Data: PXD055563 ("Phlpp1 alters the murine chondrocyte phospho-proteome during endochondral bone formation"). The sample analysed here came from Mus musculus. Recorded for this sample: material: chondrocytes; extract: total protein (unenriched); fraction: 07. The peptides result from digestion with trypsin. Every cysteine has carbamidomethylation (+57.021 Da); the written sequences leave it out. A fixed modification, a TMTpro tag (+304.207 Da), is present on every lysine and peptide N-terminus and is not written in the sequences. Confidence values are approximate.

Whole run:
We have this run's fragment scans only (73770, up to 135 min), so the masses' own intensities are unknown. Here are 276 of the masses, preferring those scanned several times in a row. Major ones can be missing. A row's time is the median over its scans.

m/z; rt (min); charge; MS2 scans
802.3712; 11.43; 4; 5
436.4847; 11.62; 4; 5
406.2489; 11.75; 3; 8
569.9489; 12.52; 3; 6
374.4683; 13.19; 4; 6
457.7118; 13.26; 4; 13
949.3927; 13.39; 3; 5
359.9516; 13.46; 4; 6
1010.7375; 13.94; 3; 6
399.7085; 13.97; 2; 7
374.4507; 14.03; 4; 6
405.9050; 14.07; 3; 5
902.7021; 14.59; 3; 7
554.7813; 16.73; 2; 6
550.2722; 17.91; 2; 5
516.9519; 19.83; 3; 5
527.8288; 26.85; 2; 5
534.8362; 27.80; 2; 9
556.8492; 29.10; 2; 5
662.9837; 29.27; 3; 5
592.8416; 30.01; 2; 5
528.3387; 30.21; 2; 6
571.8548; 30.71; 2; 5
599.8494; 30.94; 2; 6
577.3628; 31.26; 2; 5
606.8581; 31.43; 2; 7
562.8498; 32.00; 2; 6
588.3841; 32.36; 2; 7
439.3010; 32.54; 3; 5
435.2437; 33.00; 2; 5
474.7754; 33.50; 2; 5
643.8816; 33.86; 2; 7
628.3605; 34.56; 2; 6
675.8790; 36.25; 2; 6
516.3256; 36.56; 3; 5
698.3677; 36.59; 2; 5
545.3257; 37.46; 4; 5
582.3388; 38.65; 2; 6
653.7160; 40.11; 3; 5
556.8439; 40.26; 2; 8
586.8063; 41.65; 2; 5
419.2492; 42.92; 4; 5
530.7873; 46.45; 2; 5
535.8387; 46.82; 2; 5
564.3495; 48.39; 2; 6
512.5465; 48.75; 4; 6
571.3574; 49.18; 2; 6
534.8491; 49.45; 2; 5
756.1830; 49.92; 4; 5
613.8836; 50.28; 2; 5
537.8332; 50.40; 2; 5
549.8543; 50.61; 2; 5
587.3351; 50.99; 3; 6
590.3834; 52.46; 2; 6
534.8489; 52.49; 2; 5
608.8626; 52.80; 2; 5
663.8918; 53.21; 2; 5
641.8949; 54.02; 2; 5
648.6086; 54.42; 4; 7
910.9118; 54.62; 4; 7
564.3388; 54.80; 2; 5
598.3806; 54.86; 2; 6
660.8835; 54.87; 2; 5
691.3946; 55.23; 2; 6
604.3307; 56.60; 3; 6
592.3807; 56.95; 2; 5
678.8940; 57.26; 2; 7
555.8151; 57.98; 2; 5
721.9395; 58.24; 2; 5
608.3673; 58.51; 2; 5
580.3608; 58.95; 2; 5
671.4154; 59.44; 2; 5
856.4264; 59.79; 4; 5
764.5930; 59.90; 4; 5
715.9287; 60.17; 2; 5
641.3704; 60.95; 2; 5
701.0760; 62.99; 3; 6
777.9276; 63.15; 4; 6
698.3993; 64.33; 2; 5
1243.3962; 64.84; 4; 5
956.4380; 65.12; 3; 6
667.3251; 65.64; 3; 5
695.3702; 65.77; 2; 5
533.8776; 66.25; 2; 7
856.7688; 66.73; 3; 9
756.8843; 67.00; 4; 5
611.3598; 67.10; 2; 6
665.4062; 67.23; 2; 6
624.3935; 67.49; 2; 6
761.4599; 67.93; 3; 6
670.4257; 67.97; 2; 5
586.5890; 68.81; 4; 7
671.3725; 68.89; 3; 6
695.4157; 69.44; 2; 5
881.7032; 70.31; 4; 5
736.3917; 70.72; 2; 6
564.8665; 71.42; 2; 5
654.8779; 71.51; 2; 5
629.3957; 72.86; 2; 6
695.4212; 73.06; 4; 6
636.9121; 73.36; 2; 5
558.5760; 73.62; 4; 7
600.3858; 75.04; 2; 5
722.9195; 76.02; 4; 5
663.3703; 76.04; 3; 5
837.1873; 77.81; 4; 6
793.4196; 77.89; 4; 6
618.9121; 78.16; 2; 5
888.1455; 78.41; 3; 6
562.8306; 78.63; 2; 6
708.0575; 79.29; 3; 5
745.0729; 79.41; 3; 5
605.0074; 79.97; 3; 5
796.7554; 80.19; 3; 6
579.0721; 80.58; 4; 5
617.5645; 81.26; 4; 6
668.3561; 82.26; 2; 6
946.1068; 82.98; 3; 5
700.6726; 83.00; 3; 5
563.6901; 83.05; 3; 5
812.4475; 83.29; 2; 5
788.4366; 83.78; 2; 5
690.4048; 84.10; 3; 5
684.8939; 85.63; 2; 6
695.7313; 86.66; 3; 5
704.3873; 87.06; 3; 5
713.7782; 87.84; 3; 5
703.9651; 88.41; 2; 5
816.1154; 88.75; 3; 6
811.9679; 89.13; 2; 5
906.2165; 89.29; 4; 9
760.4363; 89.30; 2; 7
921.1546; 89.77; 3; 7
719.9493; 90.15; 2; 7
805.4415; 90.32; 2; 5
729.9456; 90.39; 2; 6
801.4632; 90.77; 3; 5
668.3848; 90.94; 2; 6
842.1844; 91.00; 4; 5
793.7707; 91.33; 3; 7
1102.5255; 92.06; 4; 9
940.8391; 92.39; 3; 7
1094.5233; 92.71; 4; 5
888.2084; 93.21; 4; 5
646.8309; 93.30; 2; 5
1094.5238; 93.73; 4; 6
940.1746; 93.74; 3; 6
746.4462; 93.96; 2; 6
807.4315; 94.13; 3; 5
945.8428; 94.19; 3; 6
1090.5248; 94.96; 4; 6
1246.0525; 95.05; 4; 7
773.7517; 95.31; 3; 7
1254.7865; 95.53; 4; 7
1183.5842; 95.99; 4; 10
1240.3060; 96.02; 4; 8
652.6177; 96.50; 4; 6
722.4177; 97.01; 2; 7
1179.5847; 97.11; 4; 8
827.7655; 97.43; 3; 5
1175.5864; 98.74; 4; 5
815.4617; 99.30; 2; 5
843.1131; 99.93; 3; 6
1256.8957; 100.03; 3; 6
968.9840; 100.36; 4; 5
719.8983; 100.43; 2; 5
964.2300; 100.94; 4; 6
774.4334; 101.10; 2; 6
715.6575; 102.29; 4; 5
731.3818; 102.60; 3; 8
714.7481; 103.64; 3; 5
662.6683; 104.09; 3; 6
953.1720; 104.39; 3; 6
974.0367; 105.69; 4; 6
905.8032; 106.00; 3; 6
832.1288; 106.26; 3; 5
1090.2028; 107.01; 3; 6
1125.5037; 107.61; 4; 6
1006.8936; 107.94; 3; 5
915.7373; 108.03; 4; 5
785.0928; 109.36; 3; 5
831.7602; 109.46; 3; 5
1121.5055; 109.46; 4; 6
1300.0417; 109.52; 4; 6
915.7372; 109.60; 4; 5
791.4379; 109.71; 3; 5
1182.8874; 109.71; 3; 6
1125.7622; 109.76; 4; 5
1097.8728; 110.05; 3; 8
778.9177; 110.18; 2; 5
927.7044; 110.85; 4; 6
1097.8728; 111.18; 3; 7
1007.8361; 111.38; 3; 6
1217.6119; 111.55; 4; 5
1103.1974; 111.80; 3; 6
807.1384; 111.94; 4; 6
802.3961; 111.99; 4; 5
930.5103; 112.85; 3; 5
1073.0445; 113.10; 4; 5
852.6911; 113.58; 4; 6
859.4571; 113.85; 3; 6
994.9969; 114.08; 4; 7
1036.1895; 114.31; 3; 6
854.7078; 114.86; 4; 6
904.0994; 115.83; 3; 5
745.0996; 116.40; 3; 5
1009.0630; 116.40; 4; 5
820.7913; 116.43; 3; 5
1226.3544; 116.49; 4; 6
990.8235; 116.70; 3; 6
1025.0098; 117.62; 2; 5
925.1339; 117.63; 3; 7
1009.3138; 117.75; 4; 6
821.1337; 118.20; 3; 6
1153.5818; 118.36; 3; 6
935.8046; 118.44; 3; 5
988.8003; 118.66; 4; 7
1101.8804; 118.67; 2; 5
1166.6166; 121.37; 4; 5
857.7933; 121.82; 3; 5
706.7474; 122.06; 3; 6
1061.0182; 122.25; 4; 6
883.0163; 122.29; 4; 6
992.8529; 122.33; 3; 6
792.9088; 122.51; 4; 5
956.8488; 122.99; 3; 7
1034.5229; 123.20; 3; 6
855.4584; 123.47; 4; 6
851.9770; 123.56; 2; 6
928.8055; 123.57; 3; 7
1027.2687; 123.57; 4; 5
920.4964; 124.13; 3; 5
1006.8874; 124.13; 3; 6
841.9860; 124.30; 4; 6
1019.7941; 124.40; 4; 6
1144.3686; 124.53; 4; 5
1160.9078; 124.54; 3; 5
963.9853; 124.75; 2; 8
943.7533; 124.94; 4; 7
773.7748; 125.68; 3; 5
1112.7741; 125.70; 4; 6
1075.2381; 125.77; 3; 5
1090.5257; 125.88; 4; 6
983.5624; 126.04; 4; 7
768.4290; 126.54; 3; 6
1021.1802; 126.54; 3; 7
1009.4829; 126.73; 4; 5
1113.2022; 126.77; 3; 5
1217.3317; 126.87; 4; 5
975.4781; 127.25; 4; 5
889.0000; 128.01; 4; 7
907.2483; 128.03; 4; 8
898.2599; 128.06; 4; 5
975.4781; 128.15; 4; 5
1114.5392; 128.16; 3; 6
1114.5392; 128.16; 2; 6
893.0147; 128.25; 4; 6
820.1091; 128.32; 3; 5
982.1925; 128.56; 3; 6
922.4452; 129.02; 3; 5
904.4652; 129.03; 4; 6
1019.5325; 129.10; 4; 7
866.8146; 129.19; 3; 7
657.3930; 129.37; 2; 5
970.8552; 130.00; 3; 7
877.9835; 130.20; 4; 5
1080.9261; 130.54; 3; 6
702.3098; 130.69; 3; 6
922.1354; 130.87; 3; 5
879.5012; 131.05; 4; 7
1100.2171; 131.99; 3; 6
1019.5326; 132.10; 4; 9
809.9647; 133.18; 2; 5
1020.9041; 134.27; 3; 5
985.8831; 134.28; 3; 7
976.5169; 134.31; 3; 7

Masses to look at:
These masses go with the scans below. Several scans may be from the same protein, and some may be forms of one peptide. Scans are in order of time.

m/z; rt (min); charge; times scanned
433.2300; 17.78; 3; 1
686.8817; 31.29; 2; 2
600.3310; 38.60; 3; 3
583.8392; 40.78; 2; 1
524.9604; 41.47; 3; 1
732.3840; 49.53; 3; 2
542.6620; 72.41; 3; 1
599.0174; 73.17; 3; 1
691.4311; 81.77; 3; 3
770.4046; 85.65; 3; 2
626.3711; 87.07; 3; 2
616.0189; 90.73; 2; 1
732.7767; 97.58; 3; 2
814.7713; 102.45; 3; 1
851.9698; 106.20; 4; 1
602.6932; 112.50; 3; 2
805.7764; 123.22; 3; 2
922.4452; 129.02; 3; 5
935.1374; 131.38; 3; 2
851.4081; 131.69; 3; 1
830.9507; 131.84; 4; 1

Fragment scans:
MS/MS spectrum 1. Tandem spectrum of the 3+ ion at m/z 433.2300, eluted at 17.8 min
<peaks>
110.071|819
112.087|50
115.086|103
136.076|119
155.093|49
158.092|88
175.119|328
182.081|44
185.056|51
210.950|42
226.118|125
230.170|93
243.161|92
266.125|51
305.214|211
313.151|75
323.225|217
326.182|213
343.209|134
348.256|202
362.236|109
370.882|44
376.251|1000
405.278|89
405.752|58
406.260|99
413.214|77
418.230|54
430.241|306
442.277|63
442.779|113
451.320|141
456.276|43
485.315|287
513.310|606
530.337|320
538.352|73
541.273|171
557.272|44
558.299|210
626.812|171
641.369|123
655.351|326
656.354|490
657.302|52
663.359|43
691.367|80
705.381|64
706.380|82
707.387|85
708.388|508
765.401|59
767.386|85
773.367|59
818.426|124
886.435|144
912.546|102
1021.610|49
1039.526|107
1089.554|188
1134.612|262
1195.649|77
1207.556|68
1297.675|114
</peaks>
Match: AHQCGPAPR
Chance of being right: 0.35
Fragment assignments:
110.071 → imm(H)
112.087 → imm(R-NH3)
158.092 → y(1)-NH3
175.119 → y(1)
226.118 → internal-GPA
305.214 → cleaved tag
326.182 → y(3)-NH3
343.209 → y(3)
348.256 → a(1)
376.251 → b(1)
485.315 → a(2)
513.310 → b(2)
641.369 → b(3)
1297.675 → prec

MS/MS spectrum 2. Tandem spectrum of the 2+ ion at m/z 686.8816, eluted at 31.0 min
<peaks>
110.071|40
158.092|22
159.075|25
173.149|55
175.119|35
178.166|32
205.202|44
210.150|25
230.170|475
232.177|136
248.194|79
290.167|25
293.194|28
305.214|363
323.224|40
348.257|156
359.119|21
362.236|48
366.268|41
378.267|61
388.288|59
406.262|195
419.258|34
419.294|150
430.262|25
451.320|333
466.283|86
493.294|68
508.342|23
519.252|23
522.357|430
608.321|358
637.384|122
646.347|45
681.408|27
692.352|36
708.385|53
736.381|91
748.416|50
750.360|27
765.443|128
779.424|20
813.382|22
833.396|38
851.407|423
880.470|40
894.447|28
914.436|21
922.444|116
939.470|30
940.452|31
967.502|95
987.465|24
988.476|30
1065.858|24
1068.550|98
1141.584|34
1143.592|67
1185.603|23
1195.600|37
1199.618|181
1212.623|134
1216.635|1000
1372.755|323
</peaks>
Match: TSDQDAK
Chance of being right: 0.99
Fragment assignments:
305.214 → cleaved tag
359.119 → internal-DQD
378.267 → a(1)
406.262 → b(1)
451.320 → y(1)
493.294 → b(2)
522.357 → y(2)
608.321 → b(3)
637.384 → y(3)
708.385 → a(4)
736.381 → b(4)
748.416 → y(4)-NH3
765.443 → y(4)
833.396 → b(5)-H2O
851.407 → b(5)
880.470 → y(5)
894.447 → a(6)
922.444 → b(6)
967.502 → y(6)
1372.755 → prec

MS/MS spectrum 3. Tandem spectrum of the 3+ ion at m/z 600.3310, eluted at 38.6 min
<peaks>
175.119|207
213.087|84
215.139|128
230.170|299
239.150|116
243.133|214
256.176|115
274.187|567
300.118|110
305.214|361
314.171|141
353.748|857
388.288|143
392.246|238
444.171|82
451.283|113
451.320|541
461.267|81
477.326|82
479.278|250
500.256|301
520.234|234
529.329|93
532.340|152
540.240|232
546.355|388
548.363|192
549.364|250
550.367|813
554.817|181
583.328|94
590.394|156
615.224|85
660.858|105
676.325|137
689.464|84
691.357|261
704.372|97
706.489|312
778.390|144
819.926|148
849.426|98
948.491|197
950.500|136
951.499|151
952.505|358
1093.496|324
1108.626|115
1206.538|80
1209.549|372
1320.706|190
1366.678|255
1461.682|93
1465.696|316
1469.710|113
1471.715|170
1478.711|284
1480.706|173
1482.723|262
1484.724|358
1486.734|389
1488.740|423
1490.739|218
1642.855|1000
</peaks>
Match: SSPDSAEDVRK
Chance of being right: 0.99
Fragment assignments:
300.118 → internal-SPD
305.214 → cleaved tag
353.748 → y(3)++
392.246 → b(1)
451.283 → a(2)
451.320 → y(1)
461.267 → b(2)-H2O
479.278 → b(2)
554.817 → y(7)++
590.394 → y(2)-NH3
615.224 → internal-PDSAED
660.858 → y(9)++
689.464 → y(3)-NH3
691.357 → b(4)
704.372 → y(10)++
706.489 → y(3)
778.390 → b(5)
849.426 → b(6)
1093.496 → b(8)
1108.626 → y(7)
1320.706 → y(9)

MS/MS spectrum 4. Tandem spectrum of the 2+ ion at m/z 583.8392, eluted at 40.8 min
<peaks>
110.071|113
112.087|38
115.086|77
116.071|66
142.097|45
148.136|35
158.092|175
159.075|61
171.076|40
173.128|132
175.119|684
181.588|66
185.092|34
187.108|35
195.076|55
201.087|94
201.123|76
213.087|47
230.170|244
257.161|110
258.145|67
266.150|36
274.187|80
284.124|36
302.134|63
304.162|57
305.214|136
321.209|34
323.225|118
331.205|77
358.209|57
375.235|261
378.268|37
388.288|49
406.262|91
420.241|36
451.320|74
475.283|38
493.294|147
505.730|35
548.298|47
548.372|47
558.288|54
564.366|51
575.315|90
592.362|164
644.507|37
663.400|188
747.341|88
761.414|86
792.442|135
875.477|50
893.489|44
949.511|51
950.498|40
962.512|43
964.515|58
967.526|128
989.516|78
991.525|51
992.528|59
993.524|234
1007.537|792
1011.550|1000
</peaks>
Match: TSVAETVR
Chance of being right: 0.99
Fragment assignments:
112.087 → imm(R-NH3)
158.092 → y(1)-NH3
175.119 → y(1)
257.161 → y(2)-NH3
258.145 → internal-SVA
274.187 → y(2)
284.124 → internal-AET-H2O
302.134 → internal-AET
305.214 → cleaved tag
358.209 → y(3)-NH3
375.235 → y(3)
378.268 → a(1)
406.262 → b(1)
475.283 → b(2)-H2O
493.294 → b(2)
558.288 → y(5)-NH3
564.366 → a(3)
575.315 → y(5)
592.362 → b(3)
663.400 → b(4)
761.414 → y(7)
792.442 → b(5)
875.477 → b(6)-H2O
893.489 → b(6)

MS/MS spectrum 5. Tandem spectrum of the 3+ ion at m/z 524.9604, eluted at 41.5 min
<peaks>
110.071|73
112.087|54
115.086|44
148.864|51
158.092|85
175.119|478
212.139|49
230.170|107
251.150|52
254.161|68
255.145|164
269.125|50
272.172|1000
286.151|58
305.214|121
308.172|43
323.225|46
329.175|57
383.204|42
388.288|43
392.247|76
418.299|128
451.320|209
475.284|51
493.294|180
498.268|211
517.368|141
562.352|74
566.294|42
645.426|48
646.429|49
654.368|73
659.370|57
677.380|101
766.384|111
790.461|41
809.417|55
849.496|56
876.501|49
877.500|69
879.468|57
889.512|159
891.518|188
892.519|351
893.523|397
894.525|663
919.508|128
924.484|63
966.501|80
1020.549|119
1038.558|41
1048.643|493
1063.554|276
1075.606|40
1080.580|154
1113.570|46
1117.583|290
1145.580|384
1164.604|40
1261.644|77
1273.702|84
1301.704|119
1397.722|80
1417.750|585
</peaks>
Match: STPSLERPEPR
Chance of being right: 0.99
Fragment assignments:
112.087 → imm(R-NH3)
158.092 → y(1)-NH3
175.119 → y(1)
254.161 → y(2)-H2O
255.145 → y(2)-NH3
272.172 → y(2)
305.214 → cleaved tag
383.204 → y(3)-H2O
392.247 → b(1)
475.284 → b(2)-H2O
493.294 → b(2)
498.268 → y(4)
562.352 → a(3)
654.368 → y(5)
659.370 → b(4)-H2O
677.380 → b(4)
766.384 → y(6)-NH3
790.461 → b(5)
879.468 → y(7)-NH3
919.508 → b(6)
966.501 → y(8)-NH3
1063.554 → y(9)-NH3
1075.606 → b(7)
1080.580 → y(9)
1164.604 → y(10)-NH3
1273.702 → a(9)
1301.704 → b(9)

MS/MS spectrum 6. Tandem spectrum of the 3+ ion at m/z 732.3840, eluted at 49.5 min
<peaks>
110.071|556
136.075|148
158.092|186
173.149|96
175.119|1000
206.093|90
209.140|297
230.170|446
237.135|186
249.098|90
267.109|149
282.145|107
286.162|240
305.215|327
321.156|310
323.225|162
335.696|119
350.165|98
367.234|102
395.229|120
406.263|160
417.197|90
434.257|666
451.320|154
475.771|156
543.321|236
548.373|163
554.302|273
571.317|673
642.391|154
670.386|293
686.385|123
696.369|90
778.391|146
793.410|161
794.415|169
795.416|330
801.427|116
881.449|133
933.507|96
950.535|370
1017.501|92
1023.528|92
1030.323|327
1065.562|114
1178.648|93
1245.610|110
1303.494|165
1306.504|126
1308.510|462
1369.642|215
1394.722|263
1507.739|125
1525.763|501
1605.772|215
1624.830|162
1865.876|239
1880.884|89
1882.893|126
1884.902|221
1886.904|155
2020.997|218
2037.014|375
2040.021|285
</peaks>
Match: EHVMSEIDNNKDR
Chance of being right: 0.99
Fragment assignments:
110.071 → imm(H)
158.092 → y(1)-NH3
175.119 → y(1)
209.140 → internal-HV-CO
237.135 → internal-HV
286.162 → b(2)++
305.215 → cleaved tag
335.696 → b(3)++
406.263 → a(1)
434.257 → b(1)
475.771 → y(5)++
543.321 → a(2)
571.317 → b(2)
642.391 → a(3)
670.386 → b(3)
801.427 → b(4)
881.449 → y(12)++
933.507 → y(5)-NH3
950.535 → y(5)
1017.501 → b(6)
1065.562 → y(6)
1178.648 → y(7)
1245.610 → b(8)
1394.722 → y(9)
1507.739 → y(10)-H2O
1525.763 → y(10)
1624.830 → y(11)

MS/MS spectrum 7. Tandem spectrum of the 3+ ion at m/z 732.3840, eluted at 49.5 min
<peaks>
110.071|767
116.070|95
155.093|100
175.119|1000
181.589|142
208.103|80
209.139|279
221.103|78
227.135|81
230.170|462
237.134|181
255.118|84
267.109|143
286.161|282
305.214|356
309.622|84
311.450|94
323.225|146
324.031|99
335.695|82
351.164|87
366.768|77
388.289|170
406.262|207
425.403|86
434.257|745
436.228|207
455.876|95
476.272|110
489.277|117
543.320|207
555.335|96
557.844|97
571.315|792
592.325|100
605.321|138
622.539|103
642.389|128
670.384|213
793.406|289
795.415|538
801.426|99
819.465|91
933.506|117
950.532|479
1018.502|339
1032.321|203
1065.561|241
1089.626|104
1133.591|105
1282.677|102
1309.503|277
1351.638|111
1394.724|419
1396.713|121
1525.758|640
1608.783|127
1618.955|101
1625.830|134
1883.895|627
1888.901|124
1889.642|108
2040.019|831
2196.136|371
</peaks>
The same precursor as scan 6 and at about the same time. The peaks in common include that scan's b(3), b(3)++, b(4), y(1), y(5), y(6), y(9) and y(10).
Match: EHVMSEIDNNKDR
Chance of being right: 0.99
Fragment assignments:
110.071 → imm(H)
175.119 → y(1)
209.139 → internal-HV-CO
237.134 → internal-HV
286.161 → b(2)++
305.214 → cleaved tag
335.695 → b(3)++
406.262 → a(1)
434.257 → b(1)
543.320 → a(2)
571.315 → b(2)
642.389 → a(3)
670.384 → b(3)
801.426 → b(4)
819.465 → y(4)-NH3
933.506 → y(5)-NH3
950.532 → y(5)
1065.561 → y(6)
1394.724 → y(9)
1525.758 → y(10)

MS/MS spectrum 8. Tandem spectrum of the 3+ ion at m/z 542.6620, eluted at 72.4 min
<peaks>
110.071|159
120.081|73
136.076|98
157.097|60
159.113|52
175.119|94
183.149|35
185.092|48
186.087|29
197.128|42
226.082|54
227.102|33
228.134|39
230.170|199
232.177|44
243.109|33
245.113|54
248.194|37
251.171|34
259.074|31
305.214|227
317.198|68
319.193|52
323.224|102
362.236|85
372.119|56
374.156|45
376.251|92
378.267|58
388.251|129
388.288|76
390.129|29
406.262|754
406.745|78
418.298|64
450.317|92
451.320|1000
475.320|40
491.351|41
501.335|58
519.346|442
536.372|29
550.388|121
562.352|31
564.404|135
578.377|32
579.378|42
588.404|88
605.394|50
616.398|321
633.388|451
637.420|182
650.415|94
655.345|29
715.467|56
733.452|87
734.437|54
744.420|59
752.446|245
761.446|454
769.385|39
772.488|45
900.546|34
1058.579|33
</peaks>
Match: TLNQIDSVK
Chance of being right: 0.99
Fragment assignments:
228.134 → internal-LN
243.109 → internal-NQ
305.214 → cleaved tag
378.267 → a(1)
406.262 → b(1)
451.320 → y(1)
491.351 → a(2)
501.335 → b(2)-H2O
519.346 → b(2)
550.388 → y(2)
605.394 → a(3)
633.388 → b(3)
637.420 → y(3)
733.452 → a(4)
734.437 → y(4)-H2O
744.420 → b(4)-NH3
752.446 → y(4)
761.446 → b(4)
1058.579 → b(7)-H2O

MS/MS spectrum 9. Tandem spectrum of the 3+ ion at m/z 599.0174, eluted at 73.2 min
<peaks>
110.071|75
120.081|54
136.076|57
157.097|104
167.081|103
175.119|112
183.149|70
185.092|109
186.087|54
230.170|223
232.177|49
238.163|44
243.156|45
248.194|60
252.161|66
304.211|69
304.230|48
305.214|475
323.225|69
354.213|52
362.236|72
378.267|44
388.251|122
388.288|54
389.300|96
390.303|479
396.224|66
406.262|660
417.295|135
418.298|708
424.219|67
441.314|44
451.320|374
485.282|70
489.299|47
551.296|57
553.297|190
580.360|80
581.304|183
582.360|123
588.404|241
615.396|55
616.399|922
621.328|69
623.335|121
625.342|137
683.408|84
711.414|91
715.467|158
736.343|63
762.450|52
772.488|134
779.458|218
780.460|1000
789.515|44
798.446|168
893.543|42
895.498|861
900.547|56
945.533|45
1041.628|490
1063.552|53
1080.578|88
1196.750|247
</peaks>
Match: TPIVGQPSIP(+15.99)GGPVR
Chance of being right: 0.75
Fragment assignments:
175.119 → y(1)
305.214 → cleaved tag
354.213 → y(3)-NH3
378.267 → a(1)
406.262 → b(1)
424.219 → internal-P(+15.99)GGPV
485.282 → y(5)
581.304 → y(6)-NH3
588.404 → a(3)
616.399 → b(3)
711.414 → y(7)
715.467 → b(4)
772.488 → b(5)
798.446 → y(8)
895.498 → y(9)
900.547 → b(6)
1063.552 → y(11)-NH3
1080.578 → y(11)

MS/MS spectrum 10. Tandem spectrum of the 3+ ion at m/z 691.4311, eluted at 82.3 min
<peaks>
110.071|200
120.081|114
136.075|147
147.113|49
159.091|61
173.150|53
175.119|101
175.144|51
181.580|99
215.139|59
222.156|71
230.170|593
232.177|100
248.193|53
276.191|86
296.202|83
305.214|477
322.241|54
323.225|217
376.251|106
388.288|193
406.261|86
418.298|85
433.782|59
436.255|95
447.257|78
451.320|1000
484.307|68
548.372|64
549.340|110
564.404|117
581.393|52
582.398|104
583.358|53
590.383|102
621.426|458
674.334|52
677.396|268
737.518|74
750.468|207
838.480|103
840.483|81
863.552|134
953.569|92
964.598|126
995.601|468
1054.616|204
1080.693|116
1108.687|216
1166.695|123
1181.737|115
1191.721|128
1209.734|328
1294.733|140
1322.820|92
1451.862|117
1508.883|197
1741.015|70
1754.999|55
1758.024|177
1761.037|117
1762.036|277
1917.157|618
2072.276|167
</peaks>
Match: KEELTLEGIK
Chance of being right: 0.99
Fragment assignments:
305.214 → cleaved tag
433.782 → b(2)++
451.320 → y(1)
564.404 → y(2)
621.426 → y(3)
737.518 → b(1)
750.468 → y(4)
863.552 → y(5)
964.598 → y(6)
995.601 → b(3)
1080.693 → a(4)
1108.687 → b(4)
1181.737 → a(5)
1191.721 → b(5)-H2O
1209.734 → b(5)
1322.820 → b(6)
1451.862 → b(7)
1508.883 → b(8)
2072.276 → prec

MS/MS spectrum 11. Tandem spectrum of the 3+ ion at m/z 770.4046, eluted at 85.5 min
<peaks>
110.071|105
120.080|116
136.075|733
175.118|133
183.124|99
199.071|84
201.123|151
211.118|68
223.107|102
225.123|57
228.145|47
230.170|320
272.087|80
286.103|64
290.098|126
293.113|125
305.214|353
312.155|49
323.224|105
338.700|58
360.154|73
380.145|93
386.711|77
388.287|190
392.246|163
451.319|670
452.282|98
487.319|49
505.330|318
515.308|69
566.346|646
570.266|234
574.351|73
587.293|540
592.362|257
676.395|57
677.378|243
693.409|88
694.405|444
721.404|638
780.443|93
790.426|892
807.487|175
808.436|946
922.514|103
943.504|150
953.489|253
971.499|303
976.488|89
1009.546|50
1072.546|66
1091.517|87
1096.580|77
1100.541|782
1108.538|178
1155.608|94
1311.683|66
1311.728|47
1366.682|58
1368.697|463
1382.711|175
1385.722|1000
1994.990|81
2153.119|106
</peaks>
Match: SLSESYELSSDLQDK
Chance of being right: 0.99
Fragment assignments:
136.075 → imm(Y)
201.123 → internal-LS
272.087 → internal-SSD-H2O
290.098 → internal-SSD
293.113 → internal-YE
305.214 → cleaved tag
338.700 → y(3)-H2O++
380.145 → internal-ESY
392.246 → b(1)
451.319 → y(1)
487.319 → b(2)-H2O
505.330 → b(2)
566.346 → y(2)
574.351 → b(3)-H2O
592.362 → b(3)
676.395 → y(3)-H2O
677.378 → y(3)-NH3
693.409 → a(4)
694.405 → y(3)
721.404 → b(4)
780.443 → a(5)
790.426 → b(5)-H2O
807.487 → y(4)
808.436 → b(5)
922.514 → y(5)
943.504 → a(6)
953.489 → b(6)-H2O
971.499 → b(6)
1009.546 → y(6)
1072.546 → a(7)
1096.580 → y(7)
1100.541 → b(7)

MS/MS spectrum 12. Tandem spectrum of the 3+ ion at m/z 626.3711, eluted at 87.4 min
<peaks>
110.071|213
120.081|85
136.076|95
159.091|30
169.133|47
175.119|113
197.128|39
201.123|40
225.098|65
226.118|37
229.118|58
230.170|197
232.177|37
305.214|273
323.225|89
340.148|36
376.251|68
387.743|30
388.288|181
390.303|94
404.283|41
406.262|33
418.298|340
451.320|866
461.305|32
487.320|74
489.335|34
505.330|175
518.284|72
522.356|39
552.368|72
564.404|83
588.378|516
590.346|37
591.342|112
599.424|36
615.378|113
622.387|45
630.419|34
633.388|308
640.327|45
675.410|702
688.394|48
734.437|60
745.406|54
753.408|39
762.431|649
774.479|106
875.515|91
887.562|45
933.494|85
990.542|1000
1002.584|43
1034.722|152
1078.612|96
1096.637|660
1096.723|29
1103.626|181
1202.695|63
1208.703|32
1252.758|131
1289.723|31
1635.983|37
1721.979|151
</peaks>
Match: LSQELDLVSHK
Chance of being right: 0.99
Fragment assignments:
110.071 → imm(H)
201.123 → internal-LD-CO
225.098 → internal-SH
229.118 → internal-LD
305.214 → cleaved tag
387.743 → y(4)++
390.303 → a(1)
418.298 → b(1)
451.320 → y(1)
487.320 → b(2)-H2O
505.330 → b(2)
588.378 → y(2)
615.378 → b(3)-H2O
633.388 → b(3)
675.410 → y(3)
734.437 → a(4)
745.406 → b(4)-NH3
762.431 → b(4)
774.479 → y(4)
875.515 → b(5)
887.562 → y(5)
990.542 → b(6)
1002.584 → y(6)
1103.626 → b(7)
1202.695 → b(8)
1289.723 → b(9)

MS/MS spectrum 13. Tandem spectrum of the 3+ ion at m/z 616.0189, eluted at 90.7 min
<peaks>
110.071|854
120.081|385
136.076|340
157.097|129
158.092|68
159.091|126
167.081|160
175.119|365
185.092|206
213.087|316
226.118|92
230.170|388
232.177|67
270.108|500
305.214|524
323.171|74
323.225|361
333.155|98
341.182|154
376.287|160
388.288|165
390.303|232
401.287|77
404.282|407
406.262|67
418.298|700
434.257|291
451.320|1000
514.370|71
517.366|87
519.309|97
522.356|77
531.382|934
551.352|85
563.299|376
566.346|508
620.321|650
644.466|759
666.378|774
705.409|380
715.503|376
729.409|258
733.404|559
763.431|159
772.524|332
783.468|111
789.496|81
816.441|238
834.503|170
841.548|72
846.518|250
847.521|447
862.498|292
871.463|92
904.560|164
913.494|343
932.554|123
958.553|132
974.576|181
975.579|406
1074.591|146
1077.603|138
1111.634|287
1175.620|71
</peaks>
Match: EEGIHQGFQLLLR selected as M+2
Chance of being right: 0.99
Fragment assignments:
110.071 → imm(H)
120.081 → imm(F)
158.092 → y(1)-NH3
175.119 → y(1)
305.214 → cleaved tag
333.155 → internal-QGF
401.287 → y(3)
406.262 → a(1)
434.257 → b(1)
514.370 → y(4)
563.299 → b(2)
620.321 → b(3)
705.409 → a(4)
733.404 → b(4)
789.496 → y(6)
846.518 → y(7)
847.521 → y(7) isotope
974.576 → y(8)
975.579 → y(8) isotope
1111.634 → y(9)
Another precursor seems to contribute: ILLAGCPSYDK, 3+, precursor 615.69. Ions: y(1) 451.320, b(2) 531.382, y(2) 566.346, b(3) 644.466, b(4) 715.503, y(3) 729.409, b(5) 772.524, y(4) 816.441, y(5) 913.494, b(6) 932.554

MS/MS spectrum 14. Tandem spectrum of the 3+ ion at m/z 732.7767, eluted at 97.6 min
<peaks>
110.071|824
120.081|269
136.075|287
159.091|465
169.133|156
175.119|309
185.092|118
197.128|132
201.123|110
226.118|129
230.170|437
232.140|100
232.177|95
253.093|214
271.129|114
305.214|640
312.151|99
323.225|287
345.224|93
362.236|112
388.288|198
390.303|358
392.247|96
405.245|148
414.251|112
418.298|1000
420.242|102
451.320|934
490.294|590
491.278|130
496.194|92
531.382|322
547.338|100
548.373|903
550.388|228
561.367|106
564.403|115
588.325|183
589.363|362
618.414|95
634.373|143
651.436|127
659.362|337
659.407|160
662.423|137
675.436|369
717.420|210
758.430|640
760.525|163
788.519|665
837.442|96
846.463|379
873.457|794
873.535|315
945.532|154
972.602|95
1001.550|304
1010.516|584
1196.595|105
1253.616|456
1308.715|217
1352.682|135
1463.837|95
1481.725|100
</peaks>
Match: LISGLPSLTHPVEPK
Chance of being right: 0.90
Fragment assignments:
110.071 → imm(H)
305.214 → cleaved tag
390.303 → a(1)
418.298 → b(1)
451.320 → y(1)
531.382 → b(2)
548.373 → y(2)
618.414 → b(3)
659.407 → y(3)-H2O
675.436 → b(4)
760.525 → a(5)
788.519 → b(5)
873.535 → y(5)
972.602 → b(7)

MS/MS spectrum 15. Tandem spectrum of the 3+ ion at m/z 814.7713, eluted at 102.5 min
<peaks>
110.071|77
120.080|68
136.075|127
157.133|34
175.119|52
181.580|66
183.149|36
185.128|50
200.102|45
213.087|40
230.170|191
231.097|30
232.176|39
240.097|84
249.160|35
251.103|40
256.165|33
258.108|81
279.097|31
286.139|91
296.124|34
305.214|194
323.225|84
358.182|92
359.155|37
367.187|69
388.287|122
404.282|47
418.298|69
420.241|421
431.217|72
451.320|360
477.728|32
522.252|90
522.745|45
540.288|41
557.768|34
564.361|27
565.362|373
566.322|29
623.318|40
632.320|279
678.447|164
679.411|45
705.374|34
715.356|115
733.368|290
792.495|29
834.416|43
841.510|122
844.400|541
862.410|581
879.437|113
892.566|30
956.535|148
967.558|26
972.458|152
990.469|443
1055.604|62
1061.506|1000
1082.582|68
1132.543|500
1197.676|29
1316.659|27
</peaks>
Match: DPDTEQAALAAVDYINK
Chance of being right: 0.99
Fragment assignments:
136.075 → imm(Y)
157.133 → internal-AL-CO
185.128 → internal-AL
200.102 → internal-QA
213.087 → internal-PD
231.097 → internal-TE
240.097 → internal-EQ-H2O
251.103 → internal-DY-CO
256.165 → internal-AAL
258.108 → internal-EQ
279.097 → internal-DY
286.139 → internal-AVD
305.214 → cleaved tag
359.155 → internal-TEQ
420.241 → b(1)
451.320 → y(1)
565.362 → y(2)
632.320 → b(3)
678.447 → y(3)
705.374 → a(4)
715.356 → b(4)-H2O
733.368 → b(4)
834.416 → a(5)
841.510 → y(4)
844.400 → b(5)-H2O
862.410 → b(5)
956.535 → y(5)
972.458 → b(6)-H2O
990.469 → b(6)
1055.604 → y(6)
1061.506 → b(7)
1132.543 → b(8)
1197.676 → y(8)
1316.659 → b(10)

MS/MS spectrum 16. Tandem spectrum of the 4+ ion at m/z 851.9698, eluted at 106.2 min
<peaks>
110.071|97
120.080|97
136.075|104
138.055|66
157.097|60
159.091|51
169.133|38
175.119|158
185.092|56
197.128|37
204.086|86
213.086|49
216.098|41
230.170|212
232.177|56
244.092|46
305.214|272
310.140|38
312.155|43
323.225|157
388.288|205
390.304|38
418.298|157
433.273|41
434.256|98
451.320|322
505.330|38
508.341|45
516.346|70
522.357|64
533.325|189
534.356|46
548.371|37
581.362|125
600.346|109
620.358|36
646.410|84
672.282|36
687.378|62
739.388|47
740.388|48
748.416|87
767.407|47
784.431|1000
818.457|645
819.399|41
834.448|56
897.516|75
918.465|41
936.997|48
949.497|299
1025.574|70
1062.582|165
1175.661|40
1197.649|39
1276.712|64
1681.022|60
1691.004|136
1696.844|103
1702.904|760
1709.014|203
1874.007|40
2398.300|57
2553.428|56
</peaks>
Match: EVLGDMLLTKPTEASADQLPSPSQLR
Chance of being right: 0.99
Fragment assignments:
157.097 → internal-PS-CO
175.119 → y(1)
185.092 → internal-PS
216.098 → internal-SQ
244.092 → internal-DQ
305.214 → cleaved tag
434.256 → b(1)
505.330 → a(2)
516.346 → internal-TK-H2O
533.325 → b(2)
534.356 → internal-TK
600.346 → y(5)
646.410 → b(3)
687.378 → y(6)
767.407 → y(7)-NH3
784.431 → y(7)
818.457 → b(5)
897.516 → y(8)
949.497 → b(6)
1025.574 → y(9)
1062.582 → b(7)
1175.661 → b(8)
1276.712 → b(9)
1681.022 → a(10)
1691.004 → b(10)-H2O
1696.844 → y(16)
1709.014 → b(10)

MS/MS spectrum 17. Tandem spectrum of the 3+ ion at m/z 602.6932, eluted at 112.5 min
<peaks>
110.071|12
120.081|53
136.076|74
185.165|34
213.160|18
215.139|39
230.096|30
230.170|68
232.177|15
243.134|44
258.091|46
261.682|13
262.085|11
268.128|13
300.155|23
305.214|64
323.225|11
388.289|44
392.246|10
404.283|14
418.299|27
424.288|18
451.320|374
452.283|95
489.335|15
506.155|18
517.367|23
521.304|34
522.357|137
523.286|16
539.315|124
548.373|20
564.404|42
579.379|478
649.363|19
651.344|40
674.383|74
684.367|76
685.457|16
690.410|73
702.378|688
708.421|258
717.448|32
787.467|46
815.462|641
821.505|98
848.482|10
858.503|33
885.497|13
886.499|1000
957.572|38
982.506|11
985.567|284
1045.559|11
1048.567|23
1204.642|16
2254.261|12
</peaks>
Match: FSYLAVIEGAK
Chance of being right: 0.99
Fragment assignments:
120.081 → imm(F)
136.076 → imm(Y)
185.165 → internal-VI-CO
213.160 → internal-VI
215.139 → internal-IE-CO
243.134 → internal-IE
261.682 → y(2)++
300.155 → internal-IEG
305.214 → cleaved tag
424.288 → a(1)
451.320 → y(1)
452.283 → b(1)
521.304 → b(2)-H2O
522.357 → y(2)
539.315 → b(2)
579.379 → y(3)
674.383 → a(3)
684.367 → b(3)-H2O
690.410 → y(4)-H2O
702.378 → b(3)
708.421 → y(4)
787.467 → a(4)
815.462 → b(4)
821.505 → y(5)
858.503 → a(5)
886.499 → b(5)
957.572 → a(6)
985.567 → b(6)

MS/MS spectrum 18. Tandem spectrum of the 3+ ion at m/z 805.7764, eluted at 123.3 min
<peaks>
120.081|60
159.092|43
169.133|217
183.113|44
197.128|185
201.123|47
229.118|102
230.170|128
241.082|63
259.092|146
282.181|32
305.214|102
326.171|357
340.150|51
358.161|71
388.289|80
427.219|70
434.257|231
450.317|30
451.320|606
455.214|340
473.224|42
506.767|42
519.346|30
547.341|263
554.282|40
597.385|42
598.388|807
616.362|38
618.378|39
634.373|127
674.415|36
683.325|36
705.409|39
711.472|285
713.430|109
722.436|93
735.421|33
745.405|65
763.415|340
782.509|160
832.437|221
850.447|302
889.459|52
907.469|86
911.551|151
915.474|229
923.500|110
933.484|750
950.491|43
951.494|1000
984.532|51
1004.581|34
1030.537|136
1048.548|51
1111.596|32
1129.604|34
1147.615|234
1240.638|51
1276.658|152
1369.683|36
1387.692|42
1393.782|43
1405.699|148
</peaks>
Match: EISESTPVEEVEALFK
Chance of being right: 0.99
Fragment assignments:
120.081 → imm(F)
169.133 → internal-PV-CO
183.113 → internal-IS-H2O
197.128 → internal-PV
201.123 → internal-IS
229.118 → internal-VE
241.082 → internal-EE-H2O
259.092 → internal-EE
305.214 → cleaved tag
326.171 → internal-PVE
340.150 → internal-VEE-H2O
358.161 → internal-VEE
427.219 → internal-TPVE
434.257 → b(1)
451.320 → y(1)
455.214 → internal-PVEE
519.346 → a(2)
547.341 → b(2)
554.282 → internal-PVEEV
598.388 → y(2)
616.362 → b(3)-H2O
634.373 → b(3)
683.325 → internal-PVEEVE
711.472 → y(3)
735.421 → a(4)
745.405 → b(4)-H2O
763.415 → b(4)
782.509 → y(4)
832.437 → b(5)-H2O
850.447 → b(5)
911.551 → y(5)
923.500 → a(6)
933.484 → b(6)-H2O
951.494 → b(6)
1030.537 → b(7)-H2O
1048.548 → b(7)
1129.604 → b(8)-H2O
1147.615 → b(8)
1276.658 → b(9)
1387.692 → b(10)-H2O
1405.699 → b(10)

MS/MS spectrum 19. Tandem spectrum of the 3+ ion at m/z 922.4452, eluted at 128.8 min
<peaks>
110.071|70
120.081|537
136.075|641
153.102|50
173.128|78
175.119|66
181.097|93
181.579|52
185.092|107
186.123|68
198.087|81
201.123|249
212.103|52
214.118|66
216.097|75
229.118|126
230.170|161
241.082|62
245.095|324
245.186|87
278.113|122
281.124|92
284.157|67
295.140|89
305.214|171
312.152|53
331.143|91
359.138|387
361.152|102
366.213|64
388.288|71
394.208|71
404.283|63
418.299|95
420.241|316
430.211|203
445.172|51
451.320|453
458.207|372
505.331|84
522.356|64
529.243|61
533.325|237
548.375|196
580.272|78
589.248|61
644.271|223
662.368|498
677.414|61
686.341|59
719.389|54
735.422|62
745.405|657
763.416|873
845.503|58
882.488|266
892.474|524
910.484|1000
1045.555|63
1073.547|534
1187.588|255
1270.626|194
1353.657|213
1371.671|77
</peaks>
Match: DIETFYNTTVEEM(+15.99)PMNVADLI
Chance of being right: 0.55
Alternative assignments: DIETFYNTTVEEMPM(+15.99)NVADLI (0.35)
Localization is not certain.
Fragment assignments, taking the likeliest candidate:
120.081 → imm(F)
136.075 → imm(Y)
173.128 → internal-TV-CO
186.123 → internal-NV-CO
198.087 → internal-NT-H2O
201.123 → internal-TV
214.118 → internal-NV
216.097 → internal-NT
229.118 → internal-VE
245.095 → internal-M(+15.99)P
245.186 → y(2)
278.113 → internal-YN
305.214 → cleaved tag
420.241 → b(1)
505.331 → a(2)
533.325 → b(2)
662.368 → b(3)
735.422 → a(4)
745.405 → b(4)-H2O
763.416 → b(4)
882.488 → a(5)
892.474 → b(5)-H2O
910.484 → b(5)
1045.555 → a(6)
1073.547 → b(6)
1187.588 → b(7)
1270.626 → b(8)-H2O
1371.671 → b(9)-H2O

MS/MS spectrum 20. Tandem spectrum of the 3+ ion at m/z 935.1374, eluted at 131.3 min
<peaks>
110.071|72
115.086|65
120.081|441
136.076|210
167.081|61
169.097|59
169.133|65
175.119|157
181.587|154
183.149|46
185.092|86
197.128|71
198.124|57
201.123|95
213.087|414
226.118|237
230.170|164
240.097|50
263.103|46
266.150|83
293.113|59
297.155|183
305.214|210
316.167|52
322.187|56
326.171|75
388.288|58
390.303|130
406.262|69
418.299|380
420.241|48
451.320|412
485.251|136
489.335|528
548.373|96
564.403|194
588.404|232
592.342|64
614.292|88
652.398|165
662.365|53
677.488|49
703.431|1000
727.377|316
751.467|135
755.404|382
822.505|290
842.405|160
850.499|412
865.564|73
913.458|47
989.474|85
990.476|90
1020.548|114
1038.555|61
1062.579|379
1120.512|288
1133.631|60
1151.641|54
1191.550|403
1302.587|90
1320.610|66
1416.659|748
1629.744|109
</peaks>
Match: LAVDFPDLPDPQAMFDIEYFR
Chance of being right: 0.99
Fragment assignments:
120.081 → imm(F)
136.076 → imm(Y)
175.119 → y(1)
185.092 → internal-PD-CO
198.124 → internal-PQ-CO
213.087 → internal-PD
226.118 → internal-PQ
263.103 → internal-DF
293.113 → internal-EY
297.155 → internal-PQA
305.214 → cleaved tag
322.187 → y(2)
326.171 → internal-PDL
390.303 → a(1)
418.299 → b(1)
485.251 → y(3)
489.335 → b(2)
588.404 → b(3)
614.292 → y(4)
703.431 → b(4)
727.377 → y(5)
822.505 → a(5)
842.405 → y(6)
850.499 → b(5)
989.474 → y(7)
990.476 → y(7) isotope
1062.579 → b(7)
1120.512 → y(8)
1191.550 → y(9)
1302.587 → y(10)-NH3
1416.659 → y(11)

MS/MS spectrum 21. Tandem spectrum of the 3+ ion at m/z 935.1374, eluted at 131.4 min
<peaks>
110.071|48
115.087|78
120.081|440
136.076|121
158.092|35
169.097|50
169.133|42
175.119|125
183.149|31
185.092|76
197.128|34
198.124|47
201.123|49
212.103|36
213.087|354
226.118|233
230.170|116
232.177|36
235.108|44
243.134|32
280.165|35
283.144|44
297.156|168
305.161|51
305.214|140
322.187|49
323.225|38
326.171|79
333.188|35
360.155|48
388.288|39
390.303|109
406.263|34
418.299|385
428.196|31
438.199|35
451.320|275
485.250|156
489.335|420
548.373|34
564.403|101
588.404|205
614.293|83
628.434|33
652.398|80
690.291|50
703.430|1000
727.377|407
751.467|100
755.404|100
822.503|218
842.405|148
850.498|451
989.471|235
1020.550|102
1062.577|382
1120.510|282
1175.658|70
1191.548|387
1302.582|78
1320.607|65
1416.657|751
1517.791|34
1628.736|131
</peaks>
The same precursor as scan 20 and at about the same time. Recurring here: that scan's y(3), y(4), y(5), y(6), y(7), y(8), y(9) and y(11).
Match: LAVDFPDLPDPQAMFDIEYFR
Chance of being right: 0.99
Fragment assignments:
120.081 → imm(F)
136.076 → imm(Y)
158.092 → y(1)-NH3
175.119 → y(1)
185.092 → internal-PD-CO
198.124 → internal-PQ-CO
213.087 → internal-PD
226.118 → internal-PQ
243.134 → internal-IE
297.156 → internal-PQA
305.161 → y(2)-NH3
305.214 → cleaved tag
322.187 → y(2)
326.171 → internal-PDL
360.155 → internal-DFP
390.303 → a(1)
418.299 → b(1)
428.196 → internal-PQAM
438.199 → internal-PDPQ
485.250 → y(3)
489.335 → b(2)
588.404 → b(3)
614.293 → y(4)
690.291 → internal-PQAMFD
703.430 → b(4)
727.377 → y(5)
822.503 → a(5)
842.405 → y(6)
850.498 → b(5)
989.471 → y(7)
1062.577 → b(7)
1120.510 → y(8)
1175.658 → b(8)
1191.548 → y(9)
1302.582 → y(10)-NH3
1416.657 → y(11)
1628.736 → y(13)

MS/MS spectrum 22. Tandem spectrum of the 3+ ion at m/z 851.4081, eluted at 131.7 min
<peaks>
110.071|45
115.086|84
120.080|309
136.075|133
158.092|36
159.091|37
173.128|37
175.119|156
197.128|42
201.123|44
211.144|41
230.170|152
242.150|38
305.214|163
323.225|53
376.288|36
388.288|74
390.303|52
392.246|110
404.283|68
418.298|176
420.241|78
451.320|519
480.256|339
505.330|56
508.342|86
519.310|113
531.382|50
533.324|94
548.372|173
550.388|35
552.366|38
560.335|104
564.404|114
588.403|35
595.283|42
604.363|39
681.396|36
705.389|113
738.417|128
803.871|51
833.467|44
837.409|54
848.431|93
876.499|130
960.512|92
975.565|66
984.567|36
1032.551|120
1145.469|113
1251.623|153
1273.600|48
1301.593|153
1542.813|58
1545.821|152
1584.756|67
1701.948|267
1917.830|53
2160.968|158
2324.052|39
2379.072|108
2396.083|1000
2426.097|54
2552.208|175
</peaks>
Match: SPAPSSDFADAITELEDAFSR, carrying a sodium ion in place of a proton (+21.982 Da) at an undetermined site
Chance of being right: 0.40
Fragment assignments:
120.080 → imm(F)
158.092 → y(1)-NH3
175.119 → y(1)
305.214 → cleaved tag
392.246 → b(1)
480.256 → y(4)
560.335 → b(3)
595.283 → y(5)
837.409 → y(7)
1251.623 → y(11)
1273.600 → a(10)
1301.593 → b(10)
1584.756 → y(14)
2160.968 → y(20)
2552.208 → prec

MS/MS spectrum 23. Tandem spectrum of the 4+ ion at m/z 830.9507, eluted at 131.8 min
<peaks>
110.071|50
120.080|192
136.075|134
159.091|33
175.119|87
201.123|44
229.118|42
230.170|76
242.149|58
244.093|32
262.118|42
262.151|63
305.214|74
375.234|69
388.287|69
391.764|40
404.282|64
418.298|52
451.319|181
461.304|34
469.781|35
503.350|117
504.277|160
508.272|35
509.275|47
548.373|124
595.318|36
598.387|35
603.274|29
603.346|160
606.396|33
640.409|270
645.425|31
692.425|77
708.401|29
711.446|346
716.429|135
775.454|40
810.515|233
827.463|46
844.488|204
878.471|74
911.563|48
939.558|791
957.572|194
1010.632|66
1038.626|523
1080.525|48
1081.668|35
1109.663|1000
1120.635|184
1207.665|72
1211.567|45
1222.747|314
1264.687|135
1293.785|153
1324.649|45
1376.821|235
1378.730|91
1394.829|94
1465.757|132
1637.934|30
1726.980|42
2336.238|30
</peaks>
Match: VVHAVEVALATFNAESNGSYLQLVEISR
Chance of being right: 0.99
Fragment assignments:
110.071 → imm(H)
120.080 → imm(F)
136.075 → imm(Y)
175.119 → y(1)
201.123 → internal-IS
229.118 → internal-VE
242.149 → internal-LQ
262.118 → internal-FN
262.151 → y(2)
305.214 → cleaved tag
375.234 → y(3)
404.282 → b(1)
503.350 → b(2)
504.277 → y(4)
603.346 → y(5)
640.409 → b(3)
711.446 → b(4)
716.429 → y(6)
810.515 → b(5)
827.463 → y(7)-NH3
844.488 → y(7)
911.563 → a(6)
939.558 → b(6)
957.572 → y(8)
1010.632 → a(7)
1038.626 → b(7)
1081.668 → a(8)
1109.663 → b(8)
1120.635 → y(9)
1207.665 → y(10)
1222.747 → b(9)
1264.687 → y(11)
1293.785 → b(10)
1376.821 → b(11)-H2O
1378.730 → y(12)
1394.829 → b(11)
1465.757 → y(13)
1637.934 → b(13)-H2O
1726.980 → b(14)

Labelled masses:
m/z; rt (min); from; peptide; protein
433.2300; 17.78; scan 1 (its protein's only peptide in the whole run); AHQCGPAPR (only a guess); Sipa1, if the peptide is right (rests on one peptide)
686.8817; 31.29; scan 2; TSDQDAK; Larp4b
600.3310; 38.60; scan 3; SSPDSAEDVRK; AHSG of Bos taurus, a contaminant
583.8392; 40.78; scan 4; TSVAETVR; Sirt1
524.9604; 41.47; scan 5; STPSLERPEPR; Iqsec1
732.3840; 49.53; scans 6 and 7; EHVMSEIDNNKDR; Nucb2
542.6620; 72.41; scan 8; TLNQIDSVK; AHSG of Bos taurus, a contaminant
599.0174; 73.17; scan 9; TPIVGQPSIP(+15.99)GGPVR (uncertain); AHSG of Bos taurus, a contaminant, if the peptide is right
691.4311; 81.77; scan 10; KEELTLEGIK; Eif4a2
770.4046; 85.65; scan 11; SLSESYELSSDLQDK; Iqsec1
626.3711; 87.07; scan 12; LSQELDLVSHK; Nucb2
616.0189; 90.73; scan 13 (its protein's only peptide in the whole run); EEGIHQGFQLLLR selected as M+2; Serpinb9 (rests on one peptide)
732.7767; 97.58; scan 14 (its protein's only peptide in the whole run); LISGLPSLTHPVEPK; Naa25 (rests on one peptide)
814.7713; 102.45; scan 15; DPDTEQAALAAVDYINK; AHSG of Bos taurus, a contaminant
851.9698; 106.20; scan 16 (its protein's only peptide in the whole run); EVLGDMLLTKPTEASADQLPSPSQLR; Plcg2 (rests on one peptide)
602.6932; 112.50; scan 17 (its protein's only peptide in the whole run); FSYLAVIEGAK; Ptpn1 (rests on one peptide)
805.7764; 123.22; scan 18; EISESTPVEEVEALFK; Larp4b
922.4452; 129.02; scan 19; DIETFYNTTVEEM(+15.99)PMNVADLI (site uncertain); Eif4a2
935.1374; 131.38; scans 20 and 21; LAVDFPDLPDPQAMFDIEYFR; Sirt1
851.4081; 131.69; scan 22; SPAPSSDFADAITELEDAFSR with a sodium ion in place of a proton (+21.982 Da); the site is not settled (only a guess); Iqsec1, if the peptide is right
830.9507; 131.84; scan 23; VVHAVEVALATFNAESNGSYLQLVEISR; AHSG of Bos taurus, a contaminant

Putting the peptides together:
- Scans 2 and 18: 2 peptides of La-related protein 4B (Larp4b, Q6A0A2). These scans cover residues 2-8 and 244-259 of its 741 residues.
- Scans 3, 8, 15 and 23: 4 peptides of Alpha-2-HS-glycoprotein (AHSG, P12763, Bos taurus), a common contaminant. These scans cover residues 34-50, 59-67, 134-144 and 160-187 of its 359 residues. Scan 9 may belong here too.
- Scans 4, 20 and 21: 2 peptides of NAD-dependent protein deacetylase sirtuin-1 (Sirt1, Q923E4). These scans cover residues 275-295 and 604-611 of its 737 residues.
- Scans 5 and 11: 2 peptides of IQ motif and SEC7 domain-containing protein 1 (Iqsec1, Q8R0S2). These scans cover residues 104-118 and 359-369 of its 961 residues. Scan 22 may belong here too.
- Scans 6, 7 and 12: 2 peptides of Nucleobindin-2 (Nucb2, P81117). These scans cover residues 88-98 and 299-311 of its 420 residues.
- Scans 10 and 19: 2 peptides of Eukaryotic initiation factor 4A-II (Eif4a2, P10630). These scans cover residues 239-248 and 387-407 of its 407 residues.